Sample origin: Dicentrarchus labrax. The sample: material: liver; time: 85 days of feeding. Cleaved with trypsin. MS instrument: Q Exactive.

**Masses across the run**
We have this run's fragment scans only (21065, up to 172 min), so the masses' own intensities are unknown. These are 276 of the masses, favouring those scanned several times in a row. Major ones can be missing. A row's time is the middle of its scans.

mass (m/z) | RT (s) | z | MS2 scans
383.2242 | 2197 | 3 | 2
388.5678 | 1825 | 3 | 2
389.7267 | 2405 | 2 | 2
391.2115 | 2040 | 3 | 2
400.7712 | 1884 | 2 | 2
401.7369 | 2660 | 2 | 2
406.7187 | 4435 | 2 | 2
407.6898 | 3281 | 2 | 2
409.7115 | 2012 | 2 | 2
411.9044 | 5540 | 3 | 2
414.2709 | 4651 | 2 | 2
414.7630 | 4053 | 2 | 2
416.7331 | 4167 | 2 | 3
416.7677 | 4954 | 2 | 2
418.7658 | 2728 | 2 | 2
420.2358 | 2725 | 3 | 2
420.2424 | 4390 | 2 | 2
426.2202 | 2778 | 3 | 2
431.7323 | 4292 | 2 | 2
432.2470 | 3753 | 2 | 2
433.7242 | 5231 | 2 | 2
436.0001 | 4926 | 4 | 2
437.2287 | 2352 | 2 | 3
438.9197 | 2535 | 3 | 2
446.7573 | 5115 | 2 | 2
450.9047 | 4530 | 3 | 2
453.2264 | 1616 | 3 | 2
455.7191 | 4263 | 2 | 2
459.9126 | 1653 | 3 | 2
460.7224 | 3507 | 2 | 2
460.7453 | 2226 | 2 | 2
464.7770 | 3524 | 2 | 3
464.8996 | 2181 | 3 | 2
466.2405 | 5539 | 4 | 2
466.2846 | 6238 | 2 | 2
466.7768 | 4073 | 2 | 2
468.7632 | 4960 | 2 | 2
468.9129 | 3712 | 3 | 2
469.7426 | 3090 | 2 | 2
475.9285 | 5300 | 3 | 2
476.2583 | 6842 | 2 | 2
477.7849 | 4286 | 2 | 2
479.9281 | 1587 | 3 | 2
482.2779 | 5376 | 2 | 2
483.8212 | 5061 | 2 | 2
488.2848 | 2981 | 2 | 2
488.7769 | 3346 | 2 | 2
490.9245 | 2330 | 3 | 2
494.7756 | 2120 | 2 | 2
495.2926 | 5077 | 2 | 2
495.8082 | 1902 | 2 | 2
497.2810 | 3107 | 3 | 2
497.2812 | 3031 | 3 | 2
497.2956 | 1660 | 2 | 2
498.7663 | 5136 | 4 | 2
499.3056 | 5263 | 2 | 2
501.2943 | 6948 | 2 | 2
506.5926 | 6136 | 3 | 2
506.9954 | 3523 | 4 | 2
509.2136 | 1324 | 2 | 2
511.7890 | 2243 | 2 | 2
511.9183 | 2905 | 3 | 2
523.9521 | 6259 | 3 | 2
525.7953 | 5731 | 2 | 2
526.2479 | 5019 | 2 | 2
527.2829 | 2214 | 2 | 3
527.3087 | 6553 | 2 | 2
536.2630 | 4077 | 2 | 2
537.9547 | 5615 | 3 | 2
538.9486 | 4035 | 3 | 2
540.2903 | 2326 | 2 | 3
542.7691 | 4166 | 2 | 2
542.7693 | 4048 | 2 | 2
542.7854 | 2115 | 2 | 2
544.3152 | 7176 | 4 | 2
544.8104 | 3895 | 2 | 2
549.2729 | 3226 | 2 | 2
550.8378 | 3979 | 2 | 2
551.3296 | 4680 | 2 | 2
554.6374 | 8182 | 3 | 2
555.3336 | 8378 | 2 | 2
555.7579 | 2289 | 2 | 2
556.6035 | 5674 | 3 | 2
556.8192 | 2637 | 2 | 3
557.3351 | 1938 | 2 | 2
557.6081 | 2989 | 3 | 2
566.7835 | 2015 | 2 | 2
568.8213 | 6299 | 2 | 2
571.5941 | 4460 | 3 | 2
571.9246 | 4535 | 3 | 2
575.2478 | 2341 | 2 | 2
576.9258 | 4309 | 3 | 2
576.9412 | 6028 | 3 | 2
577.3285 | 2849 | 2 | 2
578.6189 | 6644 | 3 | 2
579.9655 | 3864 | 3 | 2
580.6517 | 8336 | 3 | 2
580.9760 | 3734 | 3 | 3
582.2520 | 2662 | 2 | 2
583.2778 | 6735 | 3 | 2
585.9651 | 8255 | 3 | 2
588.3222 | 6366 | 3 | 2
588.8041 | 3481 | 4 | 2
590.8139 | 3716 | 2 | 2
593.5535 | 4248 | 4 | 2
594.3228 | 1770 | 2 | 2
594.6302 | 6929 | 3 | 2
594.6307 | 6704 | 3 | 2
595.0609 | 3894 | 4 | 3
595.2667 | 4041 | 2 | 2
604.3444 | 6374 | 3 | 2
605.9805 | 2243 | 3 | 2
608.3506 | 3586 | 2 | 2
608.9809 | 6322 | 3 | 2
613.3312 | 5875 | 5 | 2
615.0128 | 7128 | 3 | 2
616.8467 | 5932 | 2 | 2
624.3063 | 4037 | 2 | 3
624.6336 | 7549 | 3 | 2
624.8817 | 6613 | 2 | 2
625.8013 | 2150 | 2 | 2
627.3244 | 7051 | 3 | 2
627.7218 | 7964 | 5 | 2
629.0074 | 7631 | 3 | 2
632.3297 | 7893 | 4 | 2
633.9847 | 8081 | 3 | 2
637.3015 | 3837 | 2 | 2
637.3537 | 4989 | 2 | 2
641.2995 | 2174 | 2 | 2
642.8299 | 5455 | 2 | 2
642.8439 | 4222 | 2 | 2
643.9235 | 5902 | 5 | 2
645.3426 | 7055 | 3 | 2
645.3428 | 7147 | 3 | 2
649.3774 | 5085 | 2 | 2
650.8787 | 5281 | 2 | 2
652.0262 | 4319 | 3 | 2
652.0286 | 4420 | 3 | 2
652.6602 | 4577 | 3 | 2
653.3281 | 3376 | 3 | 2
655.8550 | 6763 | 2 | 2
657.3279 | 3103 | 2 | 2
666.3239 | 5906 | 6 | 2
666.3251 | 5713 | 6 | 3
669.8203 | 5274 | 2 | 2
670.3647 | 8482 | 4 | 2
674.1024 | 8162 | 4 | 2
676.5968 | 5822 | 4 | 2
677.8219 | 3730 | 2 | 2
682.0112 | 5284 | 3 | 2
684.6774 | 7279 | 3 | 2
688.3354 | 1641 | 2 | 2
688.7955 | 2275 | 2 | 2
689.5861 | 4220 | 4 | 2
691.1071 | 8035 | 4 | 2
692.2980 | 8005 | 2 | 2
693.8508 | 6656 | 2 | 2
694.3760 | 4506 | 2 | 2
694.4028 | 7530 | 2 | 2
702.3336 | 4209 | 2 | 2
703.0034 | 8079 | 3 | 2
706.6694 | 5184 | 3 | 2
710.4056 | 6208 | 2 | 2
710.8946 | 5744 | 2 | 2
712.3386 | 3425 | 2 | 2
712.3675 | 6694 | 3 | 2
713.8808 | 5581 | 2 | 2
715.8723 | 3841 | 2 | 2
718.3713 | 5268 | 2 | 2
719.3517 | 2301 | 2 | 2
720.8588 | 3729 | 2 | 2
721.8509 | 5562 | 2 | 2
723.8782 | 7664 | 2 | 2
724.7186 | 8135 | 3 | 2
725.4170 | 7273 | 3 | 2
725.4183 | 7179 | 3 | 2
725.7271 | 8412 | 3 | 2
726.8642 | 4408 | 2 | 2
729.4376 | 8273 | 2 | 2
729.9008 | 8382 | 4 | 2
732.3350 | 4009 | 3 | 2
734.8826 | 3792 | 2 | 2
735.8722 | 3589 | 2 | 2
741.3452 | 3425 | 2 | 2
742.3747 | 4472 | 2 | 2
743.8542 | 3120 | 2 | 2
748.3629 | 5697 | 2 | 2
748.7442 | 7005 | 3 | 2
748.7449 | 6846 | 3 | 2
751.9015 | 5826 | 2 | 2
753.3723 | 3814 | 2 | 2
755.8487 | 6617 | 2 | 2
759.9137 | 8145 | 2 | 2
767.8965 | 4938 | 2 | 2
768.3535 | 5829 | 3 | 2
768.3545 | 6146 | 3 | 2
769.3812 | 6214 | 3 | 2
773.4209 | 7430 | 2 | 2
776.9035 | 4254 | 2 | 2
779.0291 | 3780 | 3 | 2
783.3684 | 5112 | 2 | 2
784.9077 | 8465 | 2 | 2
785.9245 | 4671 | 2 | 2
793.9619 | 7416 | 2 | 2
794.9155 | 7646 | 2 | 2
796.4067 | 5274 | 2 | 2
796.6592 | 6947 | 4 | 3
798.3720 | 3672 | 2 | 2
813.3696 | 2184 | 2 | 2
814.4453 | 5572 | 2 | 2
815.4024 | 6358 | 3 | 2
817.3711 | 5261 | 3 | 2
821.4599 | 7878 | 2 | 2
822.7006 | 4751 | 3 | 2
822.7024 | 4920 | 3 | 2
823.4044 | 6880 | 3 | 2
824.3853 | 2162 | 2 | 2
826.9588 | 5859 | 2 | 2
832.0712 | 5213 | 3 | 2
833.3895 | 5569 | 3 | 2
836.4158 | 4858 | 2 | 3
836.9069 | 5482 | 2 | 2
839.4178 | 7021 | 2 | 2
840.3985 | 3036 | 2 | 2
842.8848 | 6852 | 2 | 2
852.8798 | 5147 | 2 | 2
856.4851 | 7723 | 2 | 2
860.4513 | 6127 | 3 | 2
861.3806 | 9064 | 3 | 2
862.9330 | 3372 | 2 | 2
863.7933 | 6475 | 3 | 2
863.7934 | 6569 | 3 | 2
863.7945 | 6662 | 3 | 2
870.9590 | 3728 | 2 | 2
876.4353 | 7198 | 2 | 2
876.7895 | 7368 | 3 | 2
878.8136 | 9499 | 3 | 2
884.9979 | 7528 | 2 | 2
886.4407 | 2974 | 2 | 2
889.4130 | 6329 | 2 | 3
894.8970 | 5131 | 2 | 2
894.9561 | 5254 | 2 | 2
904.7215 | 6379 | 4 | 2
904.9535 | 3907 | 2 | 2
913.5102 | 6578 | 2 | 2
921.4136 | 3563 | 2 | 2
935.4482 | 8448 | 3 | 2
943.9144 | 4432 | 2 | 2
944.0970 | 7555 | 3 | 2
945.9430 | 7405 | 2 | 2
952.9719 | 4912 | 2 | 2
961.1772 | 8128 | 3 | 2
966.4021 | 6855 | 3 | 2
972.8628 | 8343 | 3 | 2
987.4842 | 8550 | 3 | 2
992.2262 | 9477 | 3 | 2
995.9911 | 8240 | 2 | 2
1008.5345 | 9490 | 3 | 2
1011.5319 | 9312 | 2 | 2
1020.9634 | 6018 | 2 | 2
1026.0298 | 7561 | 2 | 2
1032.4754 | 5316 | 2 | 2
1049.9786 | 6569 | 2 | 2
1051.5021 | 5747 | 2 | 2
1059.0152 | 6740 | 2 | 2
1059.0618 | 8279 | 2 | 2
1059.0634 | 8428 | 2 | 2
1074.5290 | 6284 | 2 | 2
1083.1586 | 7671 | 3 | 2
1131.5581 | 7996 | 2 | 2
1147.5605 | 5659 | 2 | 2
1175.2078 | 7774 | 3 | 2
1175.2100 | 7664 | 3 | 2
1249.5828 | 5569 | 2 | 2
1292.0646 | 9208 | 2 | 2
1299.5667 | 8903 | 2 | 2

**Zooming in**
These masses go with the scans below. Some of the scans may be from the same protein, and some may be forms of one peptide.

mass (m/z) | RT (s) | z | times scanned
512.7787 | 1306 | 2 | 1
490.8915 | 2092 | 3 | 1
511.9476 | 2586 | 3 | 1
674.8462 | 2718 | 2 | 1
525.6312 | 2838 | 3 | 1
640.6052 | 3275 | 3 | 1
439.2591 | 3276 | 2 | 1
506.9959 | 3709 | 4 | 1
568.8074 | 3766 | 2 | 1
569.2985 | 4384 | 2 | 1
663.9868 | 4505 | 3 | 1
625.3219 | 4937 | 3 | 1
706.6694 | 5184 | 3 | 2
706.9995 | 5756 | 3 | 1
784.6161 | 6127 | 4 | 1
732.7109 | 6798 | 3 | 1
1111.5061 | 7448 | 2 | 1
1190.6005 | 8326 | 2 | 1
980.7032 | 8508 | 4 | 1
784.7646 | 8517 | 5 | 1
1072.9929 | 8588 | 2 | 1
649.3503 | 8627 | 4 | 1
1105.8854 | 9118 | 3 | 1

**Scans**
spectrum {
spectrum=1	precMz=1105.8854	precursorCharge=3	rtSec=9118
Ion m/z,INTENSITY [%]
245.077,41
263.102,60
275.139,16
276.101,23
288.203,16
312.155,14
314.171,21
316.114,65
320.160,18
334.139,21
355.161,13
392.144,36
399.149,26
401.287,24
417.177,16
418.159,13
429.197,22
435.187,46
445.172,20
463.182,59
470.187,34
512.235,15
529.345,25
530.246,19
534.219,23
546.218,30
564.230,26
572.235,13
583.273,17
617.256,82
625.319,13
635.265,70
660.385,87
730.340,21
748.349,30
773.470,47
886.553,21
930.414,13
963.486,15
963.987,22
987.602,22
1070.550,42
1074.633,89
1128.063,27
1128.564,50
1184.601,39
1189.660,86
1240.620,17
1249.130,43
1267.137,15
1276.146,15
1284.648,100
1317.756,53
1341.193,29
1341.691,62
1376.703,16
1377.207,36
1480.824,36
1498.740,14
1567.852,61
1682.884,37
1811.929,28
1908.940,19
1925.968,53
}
Explained peaks:
- y9, 1074.633
- y5, 660.385
- y10, 1189.660
- y13, 1567.852
- b4, 463.182
- y11, 1317.756
- y6, 773.470
- a4, 435.187
- y12, 1480.824
- y4, 529.345
- y3, 401.287
- int(AELD), 429.197
- y8, 987.602
- y7, 886.553
- int(IAE), 314.171
- int(AFD), 334.139
- b4-H2O, 445.172
- a3, 320.160
- y2, 288.203
ID: EAFDNAIAELDTLSEESYKDSTLIMQLLR (prob. 0.85)

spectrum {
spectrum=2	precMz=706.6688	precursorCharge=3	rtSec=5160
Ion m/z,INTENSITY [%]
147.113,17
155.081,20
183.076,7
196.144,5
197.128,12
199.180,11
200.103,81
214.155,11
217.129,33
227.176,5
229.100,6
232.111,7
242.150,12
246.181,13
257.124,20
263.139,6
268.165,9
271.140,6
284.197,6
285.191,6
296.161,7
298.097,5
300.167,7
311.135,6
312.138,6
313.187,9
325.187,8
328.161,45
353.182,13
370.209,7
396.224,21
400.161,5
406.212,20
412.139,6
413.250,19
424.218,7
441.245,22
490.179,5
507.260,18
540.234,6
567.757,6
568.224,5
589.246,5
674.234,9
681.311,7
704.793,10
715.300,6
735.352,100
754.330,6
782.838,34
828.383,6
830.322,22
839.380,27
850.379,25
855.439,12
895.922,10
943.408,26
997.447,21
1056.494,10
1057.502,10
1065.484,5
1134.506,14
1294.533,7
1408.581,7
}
Explained peaks:
- y6, 735.352
- b3, 200.103
- b4, 328.161
- y13^2, 782.838
- y14^2, 839.380
- y7, 850.379
- b5, 441.245
- y8, 997.447
- int(GAQ), 257.124
- y3, 406.212
- a5, 413.250
- y4, 507.260
- y1, 147.113
- y9, 1134.506
- y2, 246.181
- int(QI), 242.150
- int(II-CO), 199.180
- int(QI-CO), 214.155
- y11^2, 704.793
- y15^2, 895.922
- int(AQI), 313.187
- int(GAQI), 370.209
- y10, 1294.533
- y11, 1408.581
- a4, 300.167
- b5-NH3, 424.218
- y12^2, 754.330
- int(GVN), 271.140
- int(IIG), 284.197
- b4-NH3, 311.135
- int(NC[Carbamidomethyl]H), 412.139
- int(PM), 229.100
- y9^2, 567.757
- int(C[Carbamidomethyl]H), 298.097
- int(II), 227.176
- int(PMTC[Carbamidomethyl]V), 589.246
- int(HFD), 400.161
- int(PMTC[Carbamidomethyl]), 490.179
ID: AGAQIIGVNC[Carbamidomethyl]HFDPMTC[Carbamidomethyl]VK (prob. 0.99)

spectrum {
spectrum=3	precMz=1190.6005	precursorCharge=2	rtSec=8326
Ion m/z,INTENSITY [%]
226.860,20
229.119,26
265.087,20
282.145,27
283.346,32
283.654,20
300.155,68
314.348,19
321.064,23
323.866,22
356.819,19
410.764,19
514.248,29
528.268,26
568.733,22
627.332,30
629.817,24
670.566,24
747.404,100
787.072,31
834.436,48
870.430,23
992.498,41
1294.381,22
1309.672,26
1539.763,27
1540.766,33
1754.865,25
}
Explained peaks:
- y6, 747.404
- b3, 300.155
- y7, 834.436
- y9, 992.498
- y14 13C, 1540.766
- b6, 627.332
- y14, 1539.763
- b3-H2O, 282.145
- y12, 1309.672
- b5, 528.268
- b2, 229.119
ID: EVALDVVDTEFAVSASPEVFQK (prob. 0.90)

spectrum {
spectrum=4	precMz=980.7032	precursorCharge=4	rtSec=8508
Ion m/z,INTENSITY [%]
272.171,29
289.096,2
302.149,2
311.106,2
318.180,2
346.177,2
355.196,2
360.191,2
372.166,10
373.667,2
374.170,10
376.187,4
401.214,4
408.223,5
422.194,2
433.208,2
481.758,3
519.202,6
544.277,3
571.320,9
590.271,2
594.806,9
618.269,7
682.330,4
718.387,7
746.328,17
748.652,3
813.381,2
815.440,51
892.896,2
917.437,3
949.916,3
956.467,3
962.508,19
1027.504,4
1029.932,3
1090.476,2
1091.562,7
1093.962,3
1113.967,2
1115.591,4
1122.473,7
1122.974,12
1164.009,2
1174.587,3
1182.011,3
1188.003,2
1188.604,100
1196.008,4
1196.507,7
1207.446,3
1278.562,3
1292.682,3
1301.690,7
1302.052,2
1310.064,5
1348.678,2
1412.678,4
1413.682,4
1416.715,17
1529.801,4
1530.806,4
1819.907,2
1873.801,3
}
Explained peaks:
- y10, 1188.604
- y7, 815.440
- y2, 272.171
- y8, 962.508
- b6, 746.328
- y12, 1416.715
- b19^2 13C, 1122.974
- int(PEF), 374.170
- b3, 372.166
- y10^2, 594.806
- y5, 571.320
- b19^2, 1122.473
- b20^2 13C, 1196.507
- b5, 618.269
- y11, 1301.690
- y6, 718.387
- b4, 519.202
- b22^2, 1310.064
- y7^2, 408.223
- y13 13C, 1530.806
- b6-CH4SO, 682.330
- y3, 401.214
- y13, 1529.801
- b20^2, 1196.008
- b9, 1027.504
- b12 13C, 1413.682
- b12, 1412.678
- int(FID), 376.187
- b19^3, 748.652
- b8, 956.467
- b18^2, 1093.962
- b16^2, 949.916
- b17^2, 1029.932
- int(PFGLE), 544.277
- y8^2, 481.758
- int(GFID), 433.208
- b15^2, 892.896
- int(YM[Oxidation]), 311.106
- b6^2, 373.667
- a5, 590.271
- int(PFG), 302.149
- b19-NH3^2, 1113.967
- int(C[Carbamidomethyl]Q), 289.096
- int(GFI), 318.180
- b7^2, 422.194
- b12-CH4SO, 1348.678
ID: AHYM[Oxidation]VQPLAFHTPDC[Carbamidomethyl]NC[Carbamidomethyl]QGFIDLPEFPFGLEPR (prob. 0.99)

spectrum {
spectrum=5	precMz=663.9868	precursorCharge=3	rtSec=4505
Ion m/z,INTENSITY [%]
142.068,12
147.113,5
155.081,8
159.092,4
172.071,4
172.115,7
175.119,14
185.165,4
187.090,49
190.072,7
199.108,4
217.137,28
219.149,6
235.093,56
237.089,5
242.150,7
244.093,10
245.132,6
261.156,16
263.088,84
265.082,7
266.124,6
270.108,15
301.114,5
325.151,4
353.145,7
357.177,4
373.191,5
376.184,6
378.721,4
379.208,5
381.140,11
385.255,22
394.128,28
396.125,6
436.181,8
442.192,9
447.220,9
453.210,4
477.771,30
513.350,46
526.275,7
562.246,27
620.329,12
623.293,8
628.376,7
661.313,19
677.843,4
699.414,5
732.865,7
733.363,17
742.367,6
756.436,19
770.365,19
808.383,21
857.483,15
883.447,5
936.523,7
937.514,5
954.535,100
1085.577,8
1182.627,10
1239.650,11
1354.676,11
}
Explained peaks: none
ID: not identified

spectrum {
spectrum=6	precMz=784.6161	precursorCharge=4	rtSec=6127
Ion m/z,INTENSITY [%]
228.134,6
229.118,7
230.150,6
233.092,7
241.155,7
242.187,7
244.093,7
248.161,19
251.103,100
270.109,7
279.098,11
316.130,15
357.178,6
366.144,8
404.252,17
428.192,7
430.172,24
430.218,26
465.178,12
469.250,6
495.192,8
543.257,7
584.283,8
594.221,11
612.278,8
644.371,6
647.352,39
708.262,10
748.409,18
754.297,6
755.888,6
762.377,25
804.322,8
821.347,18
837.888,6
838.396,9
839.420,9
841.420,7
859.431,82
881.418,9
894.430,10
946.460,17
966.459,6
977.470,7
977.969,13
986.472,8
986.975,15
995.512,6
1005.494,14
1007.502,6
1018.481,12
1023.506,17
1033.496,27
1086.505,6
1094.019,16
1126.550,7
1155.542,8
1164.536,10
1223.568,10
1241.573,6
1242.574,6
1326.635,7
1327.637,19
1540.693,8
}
Explained peaks:
- a2, 251.103
- y8, 859.431
- y6, 647.352
- y10, 1033.496
- y8^2, 430.218
- y7, 762.377
- int(WEN), 430.172
- y25-NH3^2, 1327.637
- y2, 248.161
- b6, 821.347
- y4, 404.252
- y9, 946.460
- y21^2, 1094.019
- int(WE), 316.130
- b17^2 13C, 986.975
- b17-H2O^2 13C, 977.969
- b3, 465.178
- b2, 279.098
- b4, 594.221
- b15^2, 894.430
- y11, 1164.536
- b5, 708.262
- b6-NH3, 804.322
- b17^2, 986.472
- int(PDGWGV), 612.278
- int(EN), 244.093
- y8-H2O, 841.420
- int(WENL), 543.257
- b17-H2O^2, 977.470
- int(LK), 242.187
- int(PDG), 270.109
- b19-H2O^2, 1086.505
- int(ENL), 357.178
- int(PASGR), 469.250
- int(NL), 228.134
- y2-H2O, 230.150
- y18^2, 966.459
ID: DYWENLKPASGRPLC[Carbamidomethyl]PSMSSPDGWGVTK (prob. 0.90)

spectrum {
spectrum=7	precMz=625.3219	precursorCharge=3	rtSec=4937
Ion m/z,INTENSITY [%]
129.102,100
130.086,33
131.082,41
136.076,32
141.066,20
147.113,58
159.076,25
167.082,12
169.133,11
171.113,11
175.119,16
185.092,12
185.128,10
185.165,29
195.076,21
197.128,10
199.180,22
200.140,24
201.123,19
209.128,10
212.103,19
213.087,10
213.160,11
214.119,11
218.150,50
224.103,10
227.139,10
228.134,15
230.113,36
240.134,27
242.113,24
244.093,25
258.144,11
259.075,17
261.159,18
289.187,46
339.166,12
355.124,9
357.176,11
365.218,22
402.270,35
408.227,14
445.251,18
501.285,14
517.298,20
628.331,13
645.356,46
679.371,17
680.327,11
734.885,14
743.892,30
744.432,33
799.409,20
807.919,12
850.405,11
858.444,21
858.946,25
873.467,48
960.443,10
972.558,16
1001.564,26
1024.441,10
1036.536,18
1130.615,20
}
Explained peaks:
- y1-H2O, 129.102
- y1, 147.113
- y2, 218.150
- y8, 873.467
- y3, 289.187
- y6, 645.356
- a2, 131.082
- int(TQ), 230.113
- y4, 402.270
- y7, 744.432
- y1-NH3, 130.086
- y13^2, 743.892
- int(EK-H2O), 240.134
- y9, 1001.564
- int(EN), 244.093
- b2, 159.076
- y15^2 13C, 858.946
- b3-H2O, 242.113
- y2-H2O, 200.140
- y15^2, 858.444
- y14-NH3^2, 799.409
- y10, 1130.615
- y5, 517.298
- b2-H2O, 141.066
- y2-NH3, 201.123
- int(TQ-H2O), 212.103
- y12^2, 679.371
- int(NI), 228.134
- y9^2, 501.285
- y13-H2O^2, 734.885
- y6-NH3, 628.331
- int(ENI-H2O), 339.166
- y14^2, 807.919
- int(ENI), 357.176
- int(EK), 258.144
- int(IA), 185.128
ID: GTTQENIEKEVQDIAAK (prob. 0.99)

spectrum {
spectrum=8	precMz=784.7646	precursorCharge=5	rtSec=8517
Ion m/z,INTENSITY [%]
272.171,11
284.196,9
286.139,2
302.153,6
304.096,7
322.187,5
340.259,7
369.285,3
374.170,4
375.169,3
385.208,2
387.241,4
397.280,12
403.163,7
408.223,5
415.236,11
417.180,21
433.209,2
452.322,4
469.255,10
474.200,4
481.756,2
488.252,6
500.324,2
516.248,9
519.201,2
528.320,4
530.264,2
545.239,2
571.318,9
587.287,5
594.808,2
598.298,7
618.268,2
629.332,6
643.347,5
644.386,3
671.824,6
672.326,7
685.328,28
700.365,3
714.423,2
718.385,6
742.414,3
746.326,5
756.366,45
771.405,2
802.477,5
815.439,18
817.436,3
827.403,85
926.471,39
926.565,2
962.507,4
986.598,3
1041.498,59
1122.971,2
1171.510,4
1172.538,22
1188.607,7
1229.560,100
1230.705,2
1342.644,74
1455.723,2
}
Same neutral mass as scan 4, in a different charge state and at about the same time. Recurring here: that scan's y5, y6, y7, y7^2, y8, y8^2, y10 and y10^2.
Explained peaks:
- y7, 815.439
- y2, 272.171
- y5, 571.318
- y10, 1188.607
- y6, 718.385
- b6, 746.326
- y7^2, 408.223
- y8, 962.507
- b4, 519.201
- y10^2, 594.808
- b5, 618.268
- y8^2, 481.756
ID: AHYM[Oxidation]VQPLAFHTPDC[Carbamidomethyl]NC[Carbamidomethyl]QGFIDLPEFPFGLEPR (prob. 0.90)

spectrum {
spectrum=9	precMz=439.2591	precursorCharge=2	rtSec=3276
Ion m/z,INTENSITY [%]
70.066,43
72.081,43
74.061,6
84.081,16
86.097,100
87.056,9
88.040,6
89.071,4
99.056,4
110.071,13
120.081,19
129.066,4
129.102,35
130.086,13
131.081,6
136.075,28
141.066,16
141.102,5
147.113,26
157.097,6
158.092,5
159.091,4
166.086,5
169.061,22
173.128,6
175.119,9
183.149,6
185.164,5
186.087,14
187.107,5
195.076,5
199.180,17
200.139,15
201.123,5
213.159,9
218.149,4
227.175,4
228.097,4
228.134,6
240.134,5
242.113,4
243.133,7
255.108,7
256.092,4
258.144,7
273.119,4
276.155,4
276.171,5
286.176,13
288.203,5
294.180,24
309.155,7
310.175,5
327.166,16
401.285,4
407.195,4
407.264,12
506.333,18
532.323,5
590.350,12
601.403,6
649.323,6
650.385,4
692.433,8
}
Explained peaks:
- imm(L/I), 86.097
- imm(V), 72.081
- y1-H2O, 129.102
- y1, 147.113
- y2, 294.180
- b2-NH3, 169.061
- imm(F), 120.081
- y4, 506.333
- imm(K-NH3), 84.081
- b2, 186.087
- y1-NH3, 130.086
- int(SVV), 286.176
- y3, 407.264
- imm(N), 87.056
- int(VL), 213.159
- y6, 692.433
- b3-H2O, 255.108
- a2, 158.092
- int(VL-CO), 185.164
- int(SV), 187.107
- y2-H2O, 276.171
- b3-NH3, 256.092
- b3, 273.119
ID: ANSVVLFK (prob. 0.99)

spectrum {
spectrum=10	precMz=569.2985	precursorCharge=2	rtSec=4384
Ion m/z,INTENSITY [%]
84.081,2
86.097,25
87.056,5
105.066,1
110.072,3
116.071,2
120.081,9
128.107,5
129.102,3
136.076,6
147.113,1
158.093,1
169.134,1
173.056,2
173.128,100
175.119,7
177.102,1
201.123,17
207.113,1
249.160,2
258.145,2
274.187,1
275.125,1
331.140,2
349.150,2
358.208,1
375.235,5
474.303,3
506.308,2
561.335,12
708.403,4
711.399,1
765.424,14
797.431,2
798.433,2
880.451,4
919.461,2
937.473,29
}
Explained peaks:
- a2, 173.128
- y9, 937.473
- imm(L/I), 86.097
- b2, 201.123
- y7, 765.424
- y5, 561.335
- imm(F), 120.081
- y1, 175.119
- y3, 375.235
- y6, 708.403
- y8, 880.451
- y4, 474.303
- b3, 258.145
- int(GN[Deamidated]), 173.056
- y9-H2O, 919.461
- y3-NH3, 358.208
- y1-NH3, 158.093
- y2, 274.187
ID: SIGN[Deamidated]GFSVTVR (prob. 0.99)

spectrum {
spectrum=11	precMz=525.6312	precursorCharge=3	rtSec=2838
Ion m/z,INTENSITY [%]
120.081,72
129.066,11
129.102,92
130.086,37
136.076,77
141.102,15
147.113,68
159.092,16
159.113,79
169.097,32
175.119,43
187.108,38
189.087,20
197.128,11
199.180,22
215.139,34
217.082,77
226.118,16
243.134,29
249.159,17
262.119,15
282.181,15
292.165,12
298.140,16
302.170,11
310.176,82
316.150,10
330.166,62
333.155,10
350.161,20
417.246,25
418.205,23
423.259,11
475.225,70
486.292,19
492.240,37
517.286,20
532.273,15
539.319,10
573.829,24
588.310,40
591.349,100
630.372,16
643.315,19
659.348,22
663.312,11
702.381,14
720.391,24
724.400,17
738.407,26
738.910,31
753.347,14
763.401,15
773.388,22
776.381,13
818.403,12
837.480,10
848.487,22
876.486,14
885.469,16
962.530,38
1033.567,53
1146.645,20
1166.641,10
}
Explained peaks:
- y5, 591.349
- y1-H2O, 129.102
- y2, 310.176
- a2, 159.113
- int(SE), 217.082
- imm(Y), 136.076
- y1, 147.113
- int(SEI), 330.166
- y9, 1033.567
- b2, 187.108
- y8, 962.530
- y1-NH3, 130.086
- int(EI-CO), 215.139
- b2-H2O, 169.097
- y13^2 13C, 738.910
- int(EI), 243.134
- y13^2, 738.407
- y10^2, 573.829
- y6, 720.391
- y7, 848.487
- y10, 1146.645
- int(SE-CO), 189.087
- y9^2, 517.286
- b3-H2O, 298.140
- y11^2, 630.372
- int(PAI), 282.181
- y6-H2O, 702.381
- y2-H2O, 292.165
- y3, 423.259
- b3, 316.150
- b8-H2O, 837.480
ID: VSEIIANKEPAIYK (prob. 0.99)

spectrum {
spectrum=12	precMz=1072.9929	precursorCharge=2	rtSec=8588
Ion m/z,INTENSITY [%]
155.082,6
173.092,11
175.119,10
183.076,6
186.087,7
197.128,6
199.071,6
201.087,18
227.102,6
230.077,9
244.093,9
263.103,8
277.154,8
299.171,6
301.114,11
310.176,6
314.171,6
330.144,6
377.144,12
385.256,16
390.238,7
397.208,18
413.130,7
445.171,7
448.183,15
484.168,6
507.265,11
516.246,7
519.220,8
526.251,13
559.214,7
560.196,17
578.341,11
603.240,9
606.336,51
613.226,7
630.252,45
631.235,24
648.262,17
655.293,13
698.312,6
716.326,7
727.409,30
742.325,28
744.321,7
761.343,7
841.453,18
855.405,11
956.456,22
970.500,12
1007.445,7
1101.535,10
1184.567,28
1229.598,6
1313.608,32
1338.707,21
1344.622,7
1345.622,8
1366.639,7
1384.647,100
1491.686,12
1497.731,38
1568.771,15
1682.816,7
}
Explained peaks:
- y12, 1384.647
- b6-H2O, 630.252
- y13, 1497.731
- y11, 1313.608
- y6, 742.325
- y10, 1184.567
- b6-NH3, 631.235
- y8, 956.456
- b2, 201.087
- y3, 397.208
- b6, 648.262
- b5-NH3, 560.196
- y14, 1568.771
- int(AFDN), 448.183
- y5, 655.293
- y4, 526.251
- int(FDN), 377.144
- int(DNA), 301.114
- a2, 173.092
- y7, 855.405
- int(DN), 230.077
- int(FD), 263.103
- b4-H2O, 445.171
- int(NA), 186.087
- b7-NH3, 744.321
- y12-H2O, 1366.639
- b5-H2O, 559.214
- y15, 1682.816
- b7, 761.343
- b3-H2O, 330.144
- b2-H2O, 183.076
- int(IAE), 314.171
- int(NAI), 299.171
- y2, 310.176
ID: EAFDNAIAELDTLSEESYK (prob. 0.99)

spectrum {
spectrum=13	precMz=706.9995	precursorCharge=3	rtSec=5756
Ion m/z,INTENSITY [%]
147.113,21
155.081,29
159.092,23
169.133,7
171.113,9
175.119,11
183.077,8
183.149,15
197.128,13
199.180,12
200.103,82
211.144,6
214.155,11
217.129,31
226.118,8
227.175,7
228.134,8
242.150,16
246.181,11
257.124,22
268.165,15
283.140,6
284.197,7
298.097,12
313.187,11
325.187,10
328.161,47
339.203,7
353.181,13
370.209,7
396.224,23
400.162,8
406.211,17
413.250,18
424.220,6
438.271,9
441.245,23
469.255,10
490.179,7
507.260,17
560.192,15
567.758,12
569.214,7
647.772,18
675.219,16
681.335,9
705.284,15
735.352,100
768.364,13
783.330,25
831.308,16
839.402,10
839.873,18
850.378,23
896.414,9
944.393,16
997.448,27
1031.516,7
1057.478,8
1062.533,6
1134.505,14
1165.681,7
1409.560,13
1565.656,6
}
Relative to scan 2, the neutral mass is about 0.99 Da heavier. Shared peaks include that scan's y2, y3, y4, y6, y7, y8, y9 and y9^2. Moved by the same mass, divided by the ion's charge: that scan's y11 to 1409.560, y11^2 to 705.284, y13^2 to 783.330, y14^2 to 839.873, y15^2 to 896.414.
Explained peaks:
- y6, 735.352
- b3, 200.103
- b4, 328.161
- y8, 997.448
- y13^2, 783.330
- y7, 850.378
- b5, 441.245
- int(GAQ), 257.124
- y1, 147.113
- y14^2, 839.873
- a5, 413.250
- y10^2, 647.772
- y4, 507.260
- y3, 406.211
- int(QI), 242.150
- y11^2, 705.284
- int(N[Deamidated]C[Carbamidomethyl]HF), 560.192
- y9, 1134.505
- y11, 1409.560
- y9^2, 567.758
- int(C[Carbamidomethyl]H), 298.097
- int(II-CO), 199.180
- y2, 246.181
- int(QI-CO), 214.155
- int(AQI), 313.187
- int(IG), 171.113
- y15^2, 896.414
- int(HFD), 400.162
- int(GAQI), 370.209
- int(IIG), 284.197
- int(II), 227.175
- int(PMTC[Carbamidomethyl]), 490.179
- y13, 1565.656
- b5-NH3, 424.220
ID: AGAQIIGVN[Deamidated]C[Carbamidomethyl]HFDPMTC[Carbamidomethyl]VK (prob. 0.99)

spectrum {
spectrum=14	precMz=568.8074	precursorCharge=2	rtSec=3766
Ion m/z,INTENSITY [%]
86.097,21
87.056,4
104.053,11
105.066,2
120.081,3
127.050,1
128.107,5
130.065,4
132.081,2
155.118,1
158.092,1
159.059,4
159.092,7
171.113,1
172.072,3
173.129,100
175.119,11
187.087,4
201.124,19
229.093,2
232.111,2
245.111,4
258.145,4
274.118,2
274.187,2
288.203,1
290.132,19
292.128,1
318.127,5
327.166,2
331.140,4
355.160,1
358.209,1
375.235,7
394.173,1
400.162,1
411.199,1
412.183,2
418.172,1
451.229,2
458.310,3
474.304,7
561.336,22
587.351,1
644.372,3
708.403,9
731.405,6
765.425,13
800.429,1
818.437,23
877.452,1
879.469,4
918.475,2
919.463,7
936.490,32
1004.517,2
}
Compared with scan 10, this peptide measures about 0.98 Da lighter. Recurring here: that scan's b3, y1, y2, y3, y4, y5, y6 and y7. Moved by the same mass: scan 10's y8 to 879.469, y9 to 936.490.
Explained peaks:
- a2, 173.129
- y9, 936.490
- y5, 561.336
- imm(L/I), 86.097
- b2, 201.124
- y7, 765.425
- y1, 175.119
- y6, 708.403
- y3, 375.235
- y9-NH3, 919.463
- y4, 474.304
- imm(N), 87.056
- y8, 879.469
- b3, 258.145
- imm(F), 120.081
- int(GN), 172.072
- int(GNG), 229.093
- y2, 274.187
- b5-NH3, 412.183
- int(GFS-H2O), 274.118
- y9-H2O, 918.475
- b4-NH3, 355.160
- int(GFS), 292.128
- y3-NH3, 358.209
- y1-NH3, 158.092
- int(IG), 171.113
- b5-H2O, 411.199
ID: SIGNGFSVTVR (prob. 0.99)
Another precursor seems to contribute: MWSSGEAVLR/2 at m/z 568.28, with y2 288.203, b2 318.127, y4 458.310, y5 587.351, y6 644.372, y7 731.405, y8 818.437, y9 1004.517

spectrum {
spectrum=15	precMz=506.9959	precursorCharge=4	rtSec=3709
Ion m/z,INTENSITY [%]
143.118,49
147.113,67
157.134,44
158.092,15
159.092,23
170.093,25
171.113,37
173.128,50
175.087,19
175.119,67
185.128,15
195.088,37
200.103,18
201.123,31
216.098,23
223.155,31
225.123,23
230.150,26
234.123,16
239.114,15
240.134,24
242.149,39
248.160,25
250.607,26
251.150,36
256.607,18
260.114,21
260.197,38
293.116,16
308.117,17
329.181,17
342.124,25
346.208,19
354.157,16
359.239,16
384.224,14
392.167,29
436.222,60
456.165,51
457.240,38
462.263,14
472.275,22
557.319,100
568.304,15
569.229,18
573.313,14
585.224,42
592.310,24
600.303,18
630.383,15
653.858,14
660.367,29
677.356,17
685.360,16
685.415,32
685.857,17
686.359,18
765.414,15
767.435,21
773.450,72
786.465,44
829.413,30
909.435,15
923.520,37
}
Explained peaks:
- y4, 557.319
- y1, 175.119
- y6, 786.465
- b5, 585.224
- int(AGL), 242.149
- y11^3, 457.240
- b2, 195.088
- y7, 923.520
- y5, 685.415
- b3, 342.124
- imm(W), 159.092
- y11^2 13C2, 686.359
- y9^2, 600.303
- y11^2 13C, 685.857
- b5^2, 293.116
- y11^2, 685.360
- y1-NH3, 158.092
- y9-CH4SO^2, 568.304
- y7^2, 462.263
ID: HGM[Oxidation]WGAGLEM[Oxidation]HTKPWVR (prob. 0.98)

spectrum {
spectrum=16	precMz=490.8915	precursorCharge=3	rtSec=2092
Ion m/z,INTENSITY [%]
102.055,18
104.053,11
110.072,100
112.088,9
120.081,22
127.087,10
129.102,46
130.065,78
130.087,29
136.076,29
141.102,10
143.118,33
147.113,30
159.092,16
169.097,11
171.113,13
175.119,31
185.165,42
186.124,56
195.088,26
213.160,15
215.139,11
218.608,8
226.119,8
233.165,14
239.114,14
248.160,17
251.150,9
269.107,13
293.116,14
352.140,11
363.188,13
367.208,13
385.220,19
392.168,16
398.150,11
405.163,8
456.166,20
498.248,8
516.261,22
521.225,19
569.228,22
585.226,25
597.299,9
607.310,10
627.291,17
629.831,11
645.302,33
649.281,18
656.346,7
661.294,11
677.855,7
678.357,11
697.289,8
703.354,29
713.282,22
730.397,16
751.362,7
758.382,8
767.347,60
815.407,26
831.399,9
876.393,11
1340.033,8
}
Compared with scan 15, this peptide measures about 554.30 Da lighter. The peaks in common include scan 15's b2, b5 and b5^2.
Explained peaks:
- imm(H), 110.072
- y1-H2O, 129.102
- y5, 645.302
- y1, 147.113
- y1-NH3, 130.087
- y7, 815.407
- b2, 195.088
- b5, 585.226
- y4, 516.261
- b7, 713.282
- y3, 385.220
- b5-CH4SO, 521.225
- b7-CH4SO, 649.281
- imm(E), 102.055
- y2, 248.160
- y5-H2O, 627.291
- imm(W), 159.092
- b5^2, 293.116
- y3-H2O, 367.208
- int(EMH), 398.150
- imm(M), 104.053
- y4-H2O, 498.248
- y6, 758.382
ID: HGM[Oxidation]WGAGLEMHTK (prob. 0.95)

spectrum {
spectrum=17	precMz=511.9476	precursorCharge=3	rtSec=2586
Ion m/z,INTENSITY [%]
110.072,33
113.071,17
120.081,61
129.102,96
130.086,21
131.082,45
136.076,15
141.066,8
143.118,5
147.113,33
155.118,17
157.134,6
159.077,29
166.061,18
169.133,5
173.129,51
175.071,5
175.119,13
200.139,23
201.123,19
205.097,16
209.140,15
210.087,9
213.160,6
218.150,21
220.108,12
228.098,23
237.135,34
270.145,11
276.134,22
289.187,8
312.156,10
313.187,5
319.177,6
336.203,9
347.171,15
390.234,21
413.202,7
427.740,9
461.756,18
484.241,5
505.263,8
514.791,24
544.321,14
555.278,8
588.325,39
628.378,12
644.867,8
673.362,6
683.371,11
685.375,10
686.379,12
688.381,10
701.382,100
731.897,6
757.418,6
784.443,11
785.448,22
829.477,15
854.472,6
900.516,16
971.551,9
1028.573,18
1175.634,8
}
Explained peaks:
- y7, 701.382
- y1-H2O, 129.102
- imm(F), 120.081
- a2, 131.082
- y12^2, 588.325
- y1, 147.113
- b2, 159.077
- y11^2, 514.791
- y2-H2O, 200.139
- b3-H2O, 228.098
- int(FGA), 276.134
- y1-NH3, 130.086
- y2, 218.150
- y4, 390.234
- y2-NH3, 201.123
- y11, 1028.573
- int(FG), 205.097
- y9, 900.516
- y8, 829.477
- int(FGAA), 347.171
- y7-H2O, 683.371
- y14^2, 688.381
- int(PVD), 312.156
- y10, 971.551
- b2-H2O, 141.066
- y5, 505.263
- int(PVDTAA), 555.278
- y13^2, 644.867
- y12, 1175.634
- y3, 289.187
- int(PVDT), 413.202
- y15^2, 731.897
- int(PVDTA), 484.241
- int(SS), 175.071
ID: ASSIFGAAKPVDTAAK (prob. 0.99)

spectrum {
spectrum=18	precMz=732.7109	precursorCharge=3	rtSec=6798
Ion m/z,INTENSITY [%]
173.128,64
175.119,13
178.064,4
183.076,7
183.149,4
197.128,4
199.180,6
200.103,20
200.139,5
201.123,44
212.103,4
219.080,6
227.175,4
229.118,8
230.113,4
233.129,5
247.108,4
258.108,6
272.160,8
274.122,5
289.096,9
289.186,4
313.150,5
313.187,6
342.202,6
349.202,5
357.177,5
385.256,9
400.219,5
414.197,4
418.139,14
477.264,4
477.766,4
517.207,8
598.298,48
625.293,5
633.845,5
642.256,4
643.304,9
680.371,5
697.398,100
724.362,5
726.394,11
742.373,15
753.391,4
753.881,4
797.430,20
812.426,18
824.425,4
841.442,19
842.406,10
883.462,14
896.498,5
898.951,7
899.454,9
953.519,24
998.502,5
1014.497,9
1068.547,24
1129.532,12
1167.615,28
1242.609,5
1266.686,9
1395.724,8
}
Explained peaks:
- a2, 173.128
- y4, 598.298
- b2, 201.123
- y10, 1167.615
- y9, 1068.547
- y8, 953.519
- y6, 797.430
- int(AQ), 200.103
- int(C[Carbamidomethyl]QE), 418.139
- y1, 175.119
- y5, 726.394
- y14^2, 842.406
- y15^2 13C, 899.454
- int(C[Carbamidomethyl]Q), 289.096
- y11, 1266.686
- b3, 272.160
- y12, 1395.724
- int(C[Carbamidomethyl]QEV), 517.207
- int(EV), 229.118
- y15^2, 898.951
- int(QE), 258.108
- int(LAQ), 313.187
- b4, 400.219
- int(QEV), 357.177
- int(AK), 200.139
- y11^2, 633.845
- y17^2, 998.502
- int(LC[Carbamidomethyl]), 274.122
- y7, 896.498
- y13-H2O^2, 753.391
- y8^2 13C, 477.766
- y8^2, 477.264
- y13-NH3^2, 753.881
- int(QE-CO), 230.113
ID: SLAQLC[Carbamidomethyl]QEVVDGVAKPYYR (prob. 0.99)

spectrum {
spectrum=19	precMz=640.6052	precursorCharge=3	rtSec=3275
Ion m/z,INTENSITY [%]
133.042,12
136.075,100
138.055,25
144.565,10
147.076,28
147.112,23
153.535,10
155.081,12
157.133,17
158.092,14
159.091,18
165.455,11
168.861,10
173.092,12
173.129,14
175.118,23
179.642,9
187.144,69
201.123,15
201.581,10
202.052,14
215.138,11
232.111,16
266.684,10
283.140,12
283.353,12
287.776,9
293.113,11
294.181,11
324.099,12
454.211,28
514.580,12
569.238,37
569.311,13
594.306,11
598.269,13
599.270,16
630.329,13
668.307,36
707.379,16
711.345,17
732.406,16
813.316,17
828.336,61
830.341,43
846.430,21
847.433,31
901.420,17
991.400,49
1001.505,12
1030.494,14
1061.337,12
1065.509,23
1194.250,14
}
Explained peaks:
- imm(Y), 136.075
- y6, 828.336
- y7, 991.400
- b7, 830.341
- y4, 569.238
- y5, 668.307
- y3, 454.211
- y1, 147.112
- b7-NH3, 813.316
- imm(C(cam)), 133.042
- y2, 294.181
ID: FTSHENNVYC[Carbamidomethyl]VDC[Carbamidomethyl]FK (prob. 0.99)

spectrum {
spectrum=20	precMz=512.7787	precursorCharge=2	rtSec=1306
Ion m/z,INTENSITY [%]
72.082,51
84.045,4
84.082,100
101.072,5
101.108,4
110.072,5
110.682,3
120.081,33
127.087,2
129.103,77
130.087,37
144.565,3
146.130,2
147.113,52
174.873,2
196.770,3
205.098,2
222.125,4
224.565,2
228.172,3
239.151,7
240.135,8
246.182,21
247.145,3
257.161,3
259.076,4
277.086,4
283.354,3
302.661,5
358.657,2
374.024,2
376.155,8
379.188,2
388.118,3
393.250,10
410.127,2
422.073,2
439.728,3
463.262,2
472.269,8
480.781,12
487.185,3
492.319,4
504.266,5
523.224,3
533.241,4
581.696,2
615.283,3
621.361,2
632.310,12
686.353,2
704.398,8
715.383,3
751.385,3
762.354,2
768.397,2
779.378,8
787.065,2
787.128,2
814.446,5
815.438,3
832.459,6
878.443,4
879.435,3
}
Explained peaks:
- imm(K-NH3), 84.082
- y1-H2O, 129.103
- y1, 147.113
- imm(V), 72.082
- y1-NH3, 130.087
- imm(F), 120.081
- y2, 246.182
- b5, 632.310
- precursor-CH4SO^2, 480.781
- y3, 393.250
- y6-CH4SO, 704.398
- b2-NH3, 240.135
- int(M[Oxidation]EV), 376.155
- b6, 779.378
- b2-H2O, 239.151
- y7-CH4SO, 832.459
- imm(Q), 101.072
- precursor-NH3^2, 504.266
- b7-CH4SO, 814.446
- a1, 101.108
- b7, 878.443
- int(M[Oxidation]E-H2O), 259.076
- int(M[Oxidation]E), 277.086
- b4, 533.241
- y4, 492.319
- imm(E-H2O), 84.045
- b2, 257.161
- int(VF), 247.145
- b7^2, 439.728
- b6-CH4SO, 715.383
- int(M[Oxidation]EVF), 523.224
- a6, 751.385
- y2-H2O, 228.172
- y7-NH3, 879.435
- b5-NH3, 615.283
- y5, 621.361
- b6-NH3, 762.354
- y6, 768.397
ID: KQM[Oxidation]EVFVK (prob. 0.99)

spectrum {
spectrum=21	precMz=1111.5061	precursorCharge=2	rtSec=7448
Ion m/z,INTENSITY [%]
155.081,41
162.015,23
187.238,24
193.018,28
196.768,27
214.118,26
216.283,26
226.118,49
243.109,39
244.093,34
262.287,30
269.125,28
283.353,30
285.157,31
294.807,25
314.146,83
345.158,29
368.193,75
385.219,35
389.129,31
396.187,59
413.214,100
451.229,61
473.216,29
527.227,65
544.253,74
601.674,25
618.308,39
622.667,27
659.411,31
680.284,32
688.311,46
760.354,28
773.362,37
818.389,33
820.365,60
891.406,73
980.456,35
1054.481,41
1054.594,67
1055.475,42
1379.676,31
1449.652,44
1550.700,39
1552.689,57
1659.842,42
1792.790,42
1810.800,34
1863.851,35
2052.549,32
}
Explained peaks:
- b5, 413.214
- b4, 314.146
- b6, 544.253
- y8, 891.406
- b6-NH3, 527.227
- y7, 820.365
- b5-NH3, 396.187
- y12, 1449.652
- y15-NH3, 1792.790
- y13, 1550.700
- int(GAN), 243.109
- y5, 618.308
- b8, 773.362
- a5, 385.219
- y2-H2O, 244.093
- int(ASDD), 389.129
- int(ANV), 285.157
- int(NVMQ), 473.216
- int(NVM), 345.158
ID: AGANVMQTFTFYASDDKLEN (prob. 0.90)

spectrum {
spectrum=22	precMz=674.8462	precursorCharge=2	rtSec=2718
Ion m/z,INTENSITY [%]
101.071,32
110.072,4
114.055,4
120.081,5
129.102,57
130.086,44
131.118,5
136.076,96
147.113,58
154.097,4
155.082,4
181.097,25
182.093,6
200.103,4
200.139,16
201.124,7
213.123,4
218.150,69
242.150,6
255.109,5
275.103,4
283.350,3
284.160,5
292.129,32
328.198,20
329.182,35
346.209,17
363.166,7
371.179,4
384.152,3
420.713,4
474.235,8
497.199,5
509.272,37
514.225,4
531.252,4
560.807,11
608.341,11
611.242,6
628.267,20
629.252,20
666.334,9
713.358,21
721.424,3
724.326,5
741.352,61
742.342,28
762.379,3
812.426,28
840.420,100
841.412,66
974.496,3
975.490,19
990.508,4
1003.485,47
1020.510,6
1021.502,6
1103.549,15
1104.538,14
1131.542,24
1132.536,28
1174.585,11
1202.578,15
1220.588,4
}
Explained peaks:
- b7, 840.420
- imm(Y), 136.076
- y2, 218.150
- b6, 741.352
- y1, 147.113
- y1-H2O, 129.102
- b8, 1003.485
- y1-NH3, 130.086
- y4, 509.272
- y3-NH3, 329.182
- imm(Q), 101.071
- int(YQ), 292.129
- b9 13C, 1132.536
- a7, 812.426
- b9, 1131.542
- a6, 713.358
- b5, 628.267
- y3-H2O, 328.198
- a8, 975.490
- y3, 346.209
- y2-H2O, 200.139
- a9, 1103.549
- b10, 1202.578
- y5, 608.341
- y9^2, 560.807
- a10, 1174.585
- precursor-NH3^2, 666.334
- int(YQA), 363.166
- y2-NH3, 201.124
- b5-NH3, 611.242
- b6-NH3, 724.326
- b4-NH3, 497.199
- b6^2, 371.179
- b1, 114.055
- b7^2, 420.713
- b4, 514.225
- int(QA), 200.103
- y6, 721.424
ID: [Acetyl]-ADRENLVYQAK (prob. 0.99)

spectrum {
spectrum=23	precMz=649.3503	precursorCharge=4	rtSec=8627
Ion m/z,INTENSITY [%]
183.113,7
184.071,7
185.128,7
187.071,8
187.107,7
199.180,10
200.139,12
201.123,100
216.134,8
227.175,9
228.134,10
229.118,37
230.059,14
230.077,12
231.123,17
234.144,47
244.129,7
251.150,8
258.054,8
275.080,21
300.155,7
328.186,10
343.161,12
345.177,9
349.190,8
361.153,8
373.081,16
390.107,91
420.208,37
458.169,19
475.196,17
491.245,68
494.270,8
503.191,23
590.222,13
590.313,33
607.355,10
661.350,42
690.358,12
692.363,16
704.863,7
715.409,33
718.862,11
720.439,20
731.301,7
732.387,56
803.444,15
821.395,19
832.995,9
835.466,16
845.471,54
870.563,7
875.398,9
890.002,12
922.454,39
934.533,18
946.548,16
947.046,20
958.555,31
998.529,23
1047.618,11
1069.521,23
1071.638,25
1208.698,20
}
Explained peaks:
- b2, 201.123
- int(C[Carbamidomethyl]ND), 390.107
- y5, 491.245
- y8, 732.387
- y9, 845.471
- y2, 234.144
- y7, 661.350
- int(DI), 229.118
- y4, 420.208
- y6, 590.313
- y10, 958.555
- y11, 1071.638
- int(IC[Carbamidomethyl]ND), 503.191
- int(C[Carbamidomethyl]N), 275.080
- y18^2 13C, 947.046
- y12, 1208.698
- b4-NH3, 458.169
- b4, 475.196
- y18^2, 946.548
- b5, 590.222
- y17^2, 890.002
- int(ND), 230.077
- int(NDI), 343.161
- int(IL-CO), 199.180
- int(VAG), 228.134
- int(LDV), 328.186
- y3-H2O, 345.177
- int(IL), 227.175
- int(LDKH), 494.270
- int(GE), 187.071
- y2-H2O, 216.134
- b3, 361.153
- int(HL), 251.150
- int(LA), 185.128
- int(DK), 244.129
- b2-H2O, 183.113
ID: SIC[Carbamidomethyl]NDILDVLDKHLILAAVAGESK (prob. 0.99)

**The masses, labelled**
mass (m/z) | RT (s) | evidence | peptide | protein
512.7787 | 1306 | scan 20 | KQM[Oxidation]EVFVK | Hcy-binding domain-containing protein (A0A8C4IDY6)
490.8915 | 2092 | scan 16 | HGM[Oxidation]WGAGLEMHTK | Hcy-binding domain-containing protein (A0A8C4IDY6)
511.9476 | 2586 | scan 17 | ASSIFGAAKPVDTAAK | EIF4BB
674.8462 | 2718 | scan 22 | [Acetyl]-ADRENLVYQAK | 14-3-3 protein epsilon (A0A8C4E4C8)
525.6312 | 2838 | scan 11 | VSEIIANKEPAIYK | long-chain-fatty-acid--CoA ligase (A0A8C4IAZ8)
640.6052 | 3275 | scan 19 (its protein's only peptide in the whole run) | FTSHENNVYC[Carbamidomethyl]VDC[Carbamidomethyl]FK | fhl1a (rests on one peptide)
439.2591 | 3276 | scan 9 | ANSVVLFK | pdia2
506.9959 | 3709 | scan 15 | HGM[Oxidation]WGAGLEM[Oxidation]HTKPWVR | Hcy-binding domain-containing protein (A0A8C4IDY6)
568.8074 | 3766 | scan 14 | SIGNGFSVTVR | slc25a3a
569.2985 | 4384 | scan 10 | SIGN[Deamidated]GFSVTVR | slc25a3a
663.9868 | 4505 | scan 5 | unknown | -
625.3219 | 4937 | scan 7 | GTTQENIEKEVQDIAAK | phyh
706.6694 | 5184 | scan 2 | AGAQIIGVNC[Carbamidomethyl]HFDPMTC[Carbamidomethyl]VK | Hcy-binding domain-containing protein (A0A8C4IDY6)
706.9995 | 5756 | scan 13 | AGAQIIGVN[Deamidated]C[Carbamidomethyl]HFDPMTC[Carbamidomethyl]VK | Hcy-binding domain-containing protein (A0A8C4IDY6)
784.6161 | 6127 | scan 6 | DYWENLKPASGRPLC[Carbamidomethyl]PSMSSPDGWGVTK | a variant or close relative of Hcy-binding domain-containing protein (A0A8C4IDY6)
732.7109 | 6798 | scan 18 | SLAQLC[Carbamidomethyl]QEVVDGVAKPYYR | pdia2
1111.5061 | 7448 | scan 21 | AGANVMQTFTFYASDDKLEN | Hcy-binding domain-containing protein (A0A8C4IDY6)
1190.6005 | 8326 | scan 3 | EVALDVVDTEFAVSASPEVFQK | pdia2
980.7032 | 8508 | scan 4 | AHYM[Oxidation]VQPLAFHTPDC[Carbamidomethyl]NC[Carbamidomethyl]QGFIDLPEFPFGLEPR | Hcy-binding domain-containing protein (A0A8C4IDY6)
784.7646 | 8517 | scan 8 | AHYM[Oxidation]VQPLAFHTPDC[Carbamidomethyl]NC[Carbamidomethyl]QGFIDLPEFPFGLEPR | Hcy-binding domain-containing protein (A0A8C4IDY6)
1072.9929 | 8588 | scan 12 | EAFDNAIAELDTLSEESYK | 14-3-3 protein epsilon (A0A8C4E4C8)
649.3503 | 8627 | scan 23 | SIC[Carbamidomethyl]NDILDVLDKHLILAAVAGESK | 14-3-3 protein epsilon (A0A8C4E4C8)
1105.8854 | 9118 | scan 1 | EAFDNAIAELDTLSEESYKDSTLIMQLLR | 14-3-3 protein epsilon (A0A8C4E4C8)

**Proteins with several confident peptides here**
- Scans 1, 12, 22 and 23: 4 peptides of 14-3-3 protein epsilon (LOC127364314, A0A8C4E4C8). These scans cover residues 2-12, 95-118 and 197-225 of its 246 residues.
- Scans 2, 4, 6, 8, 13, 15, 16, 20 and 21: 7 peptides of Hcy-binding domain-containing protein (A0A8C4IDY6) or of its close relatives.
- Scans 3, 9 and 18: 3 peptides of Protein disulfide-isomerase (pdia2, A0A8C4IP19). These scans cover residues 222-243, 248-255 and 388-406 of its 606 residues.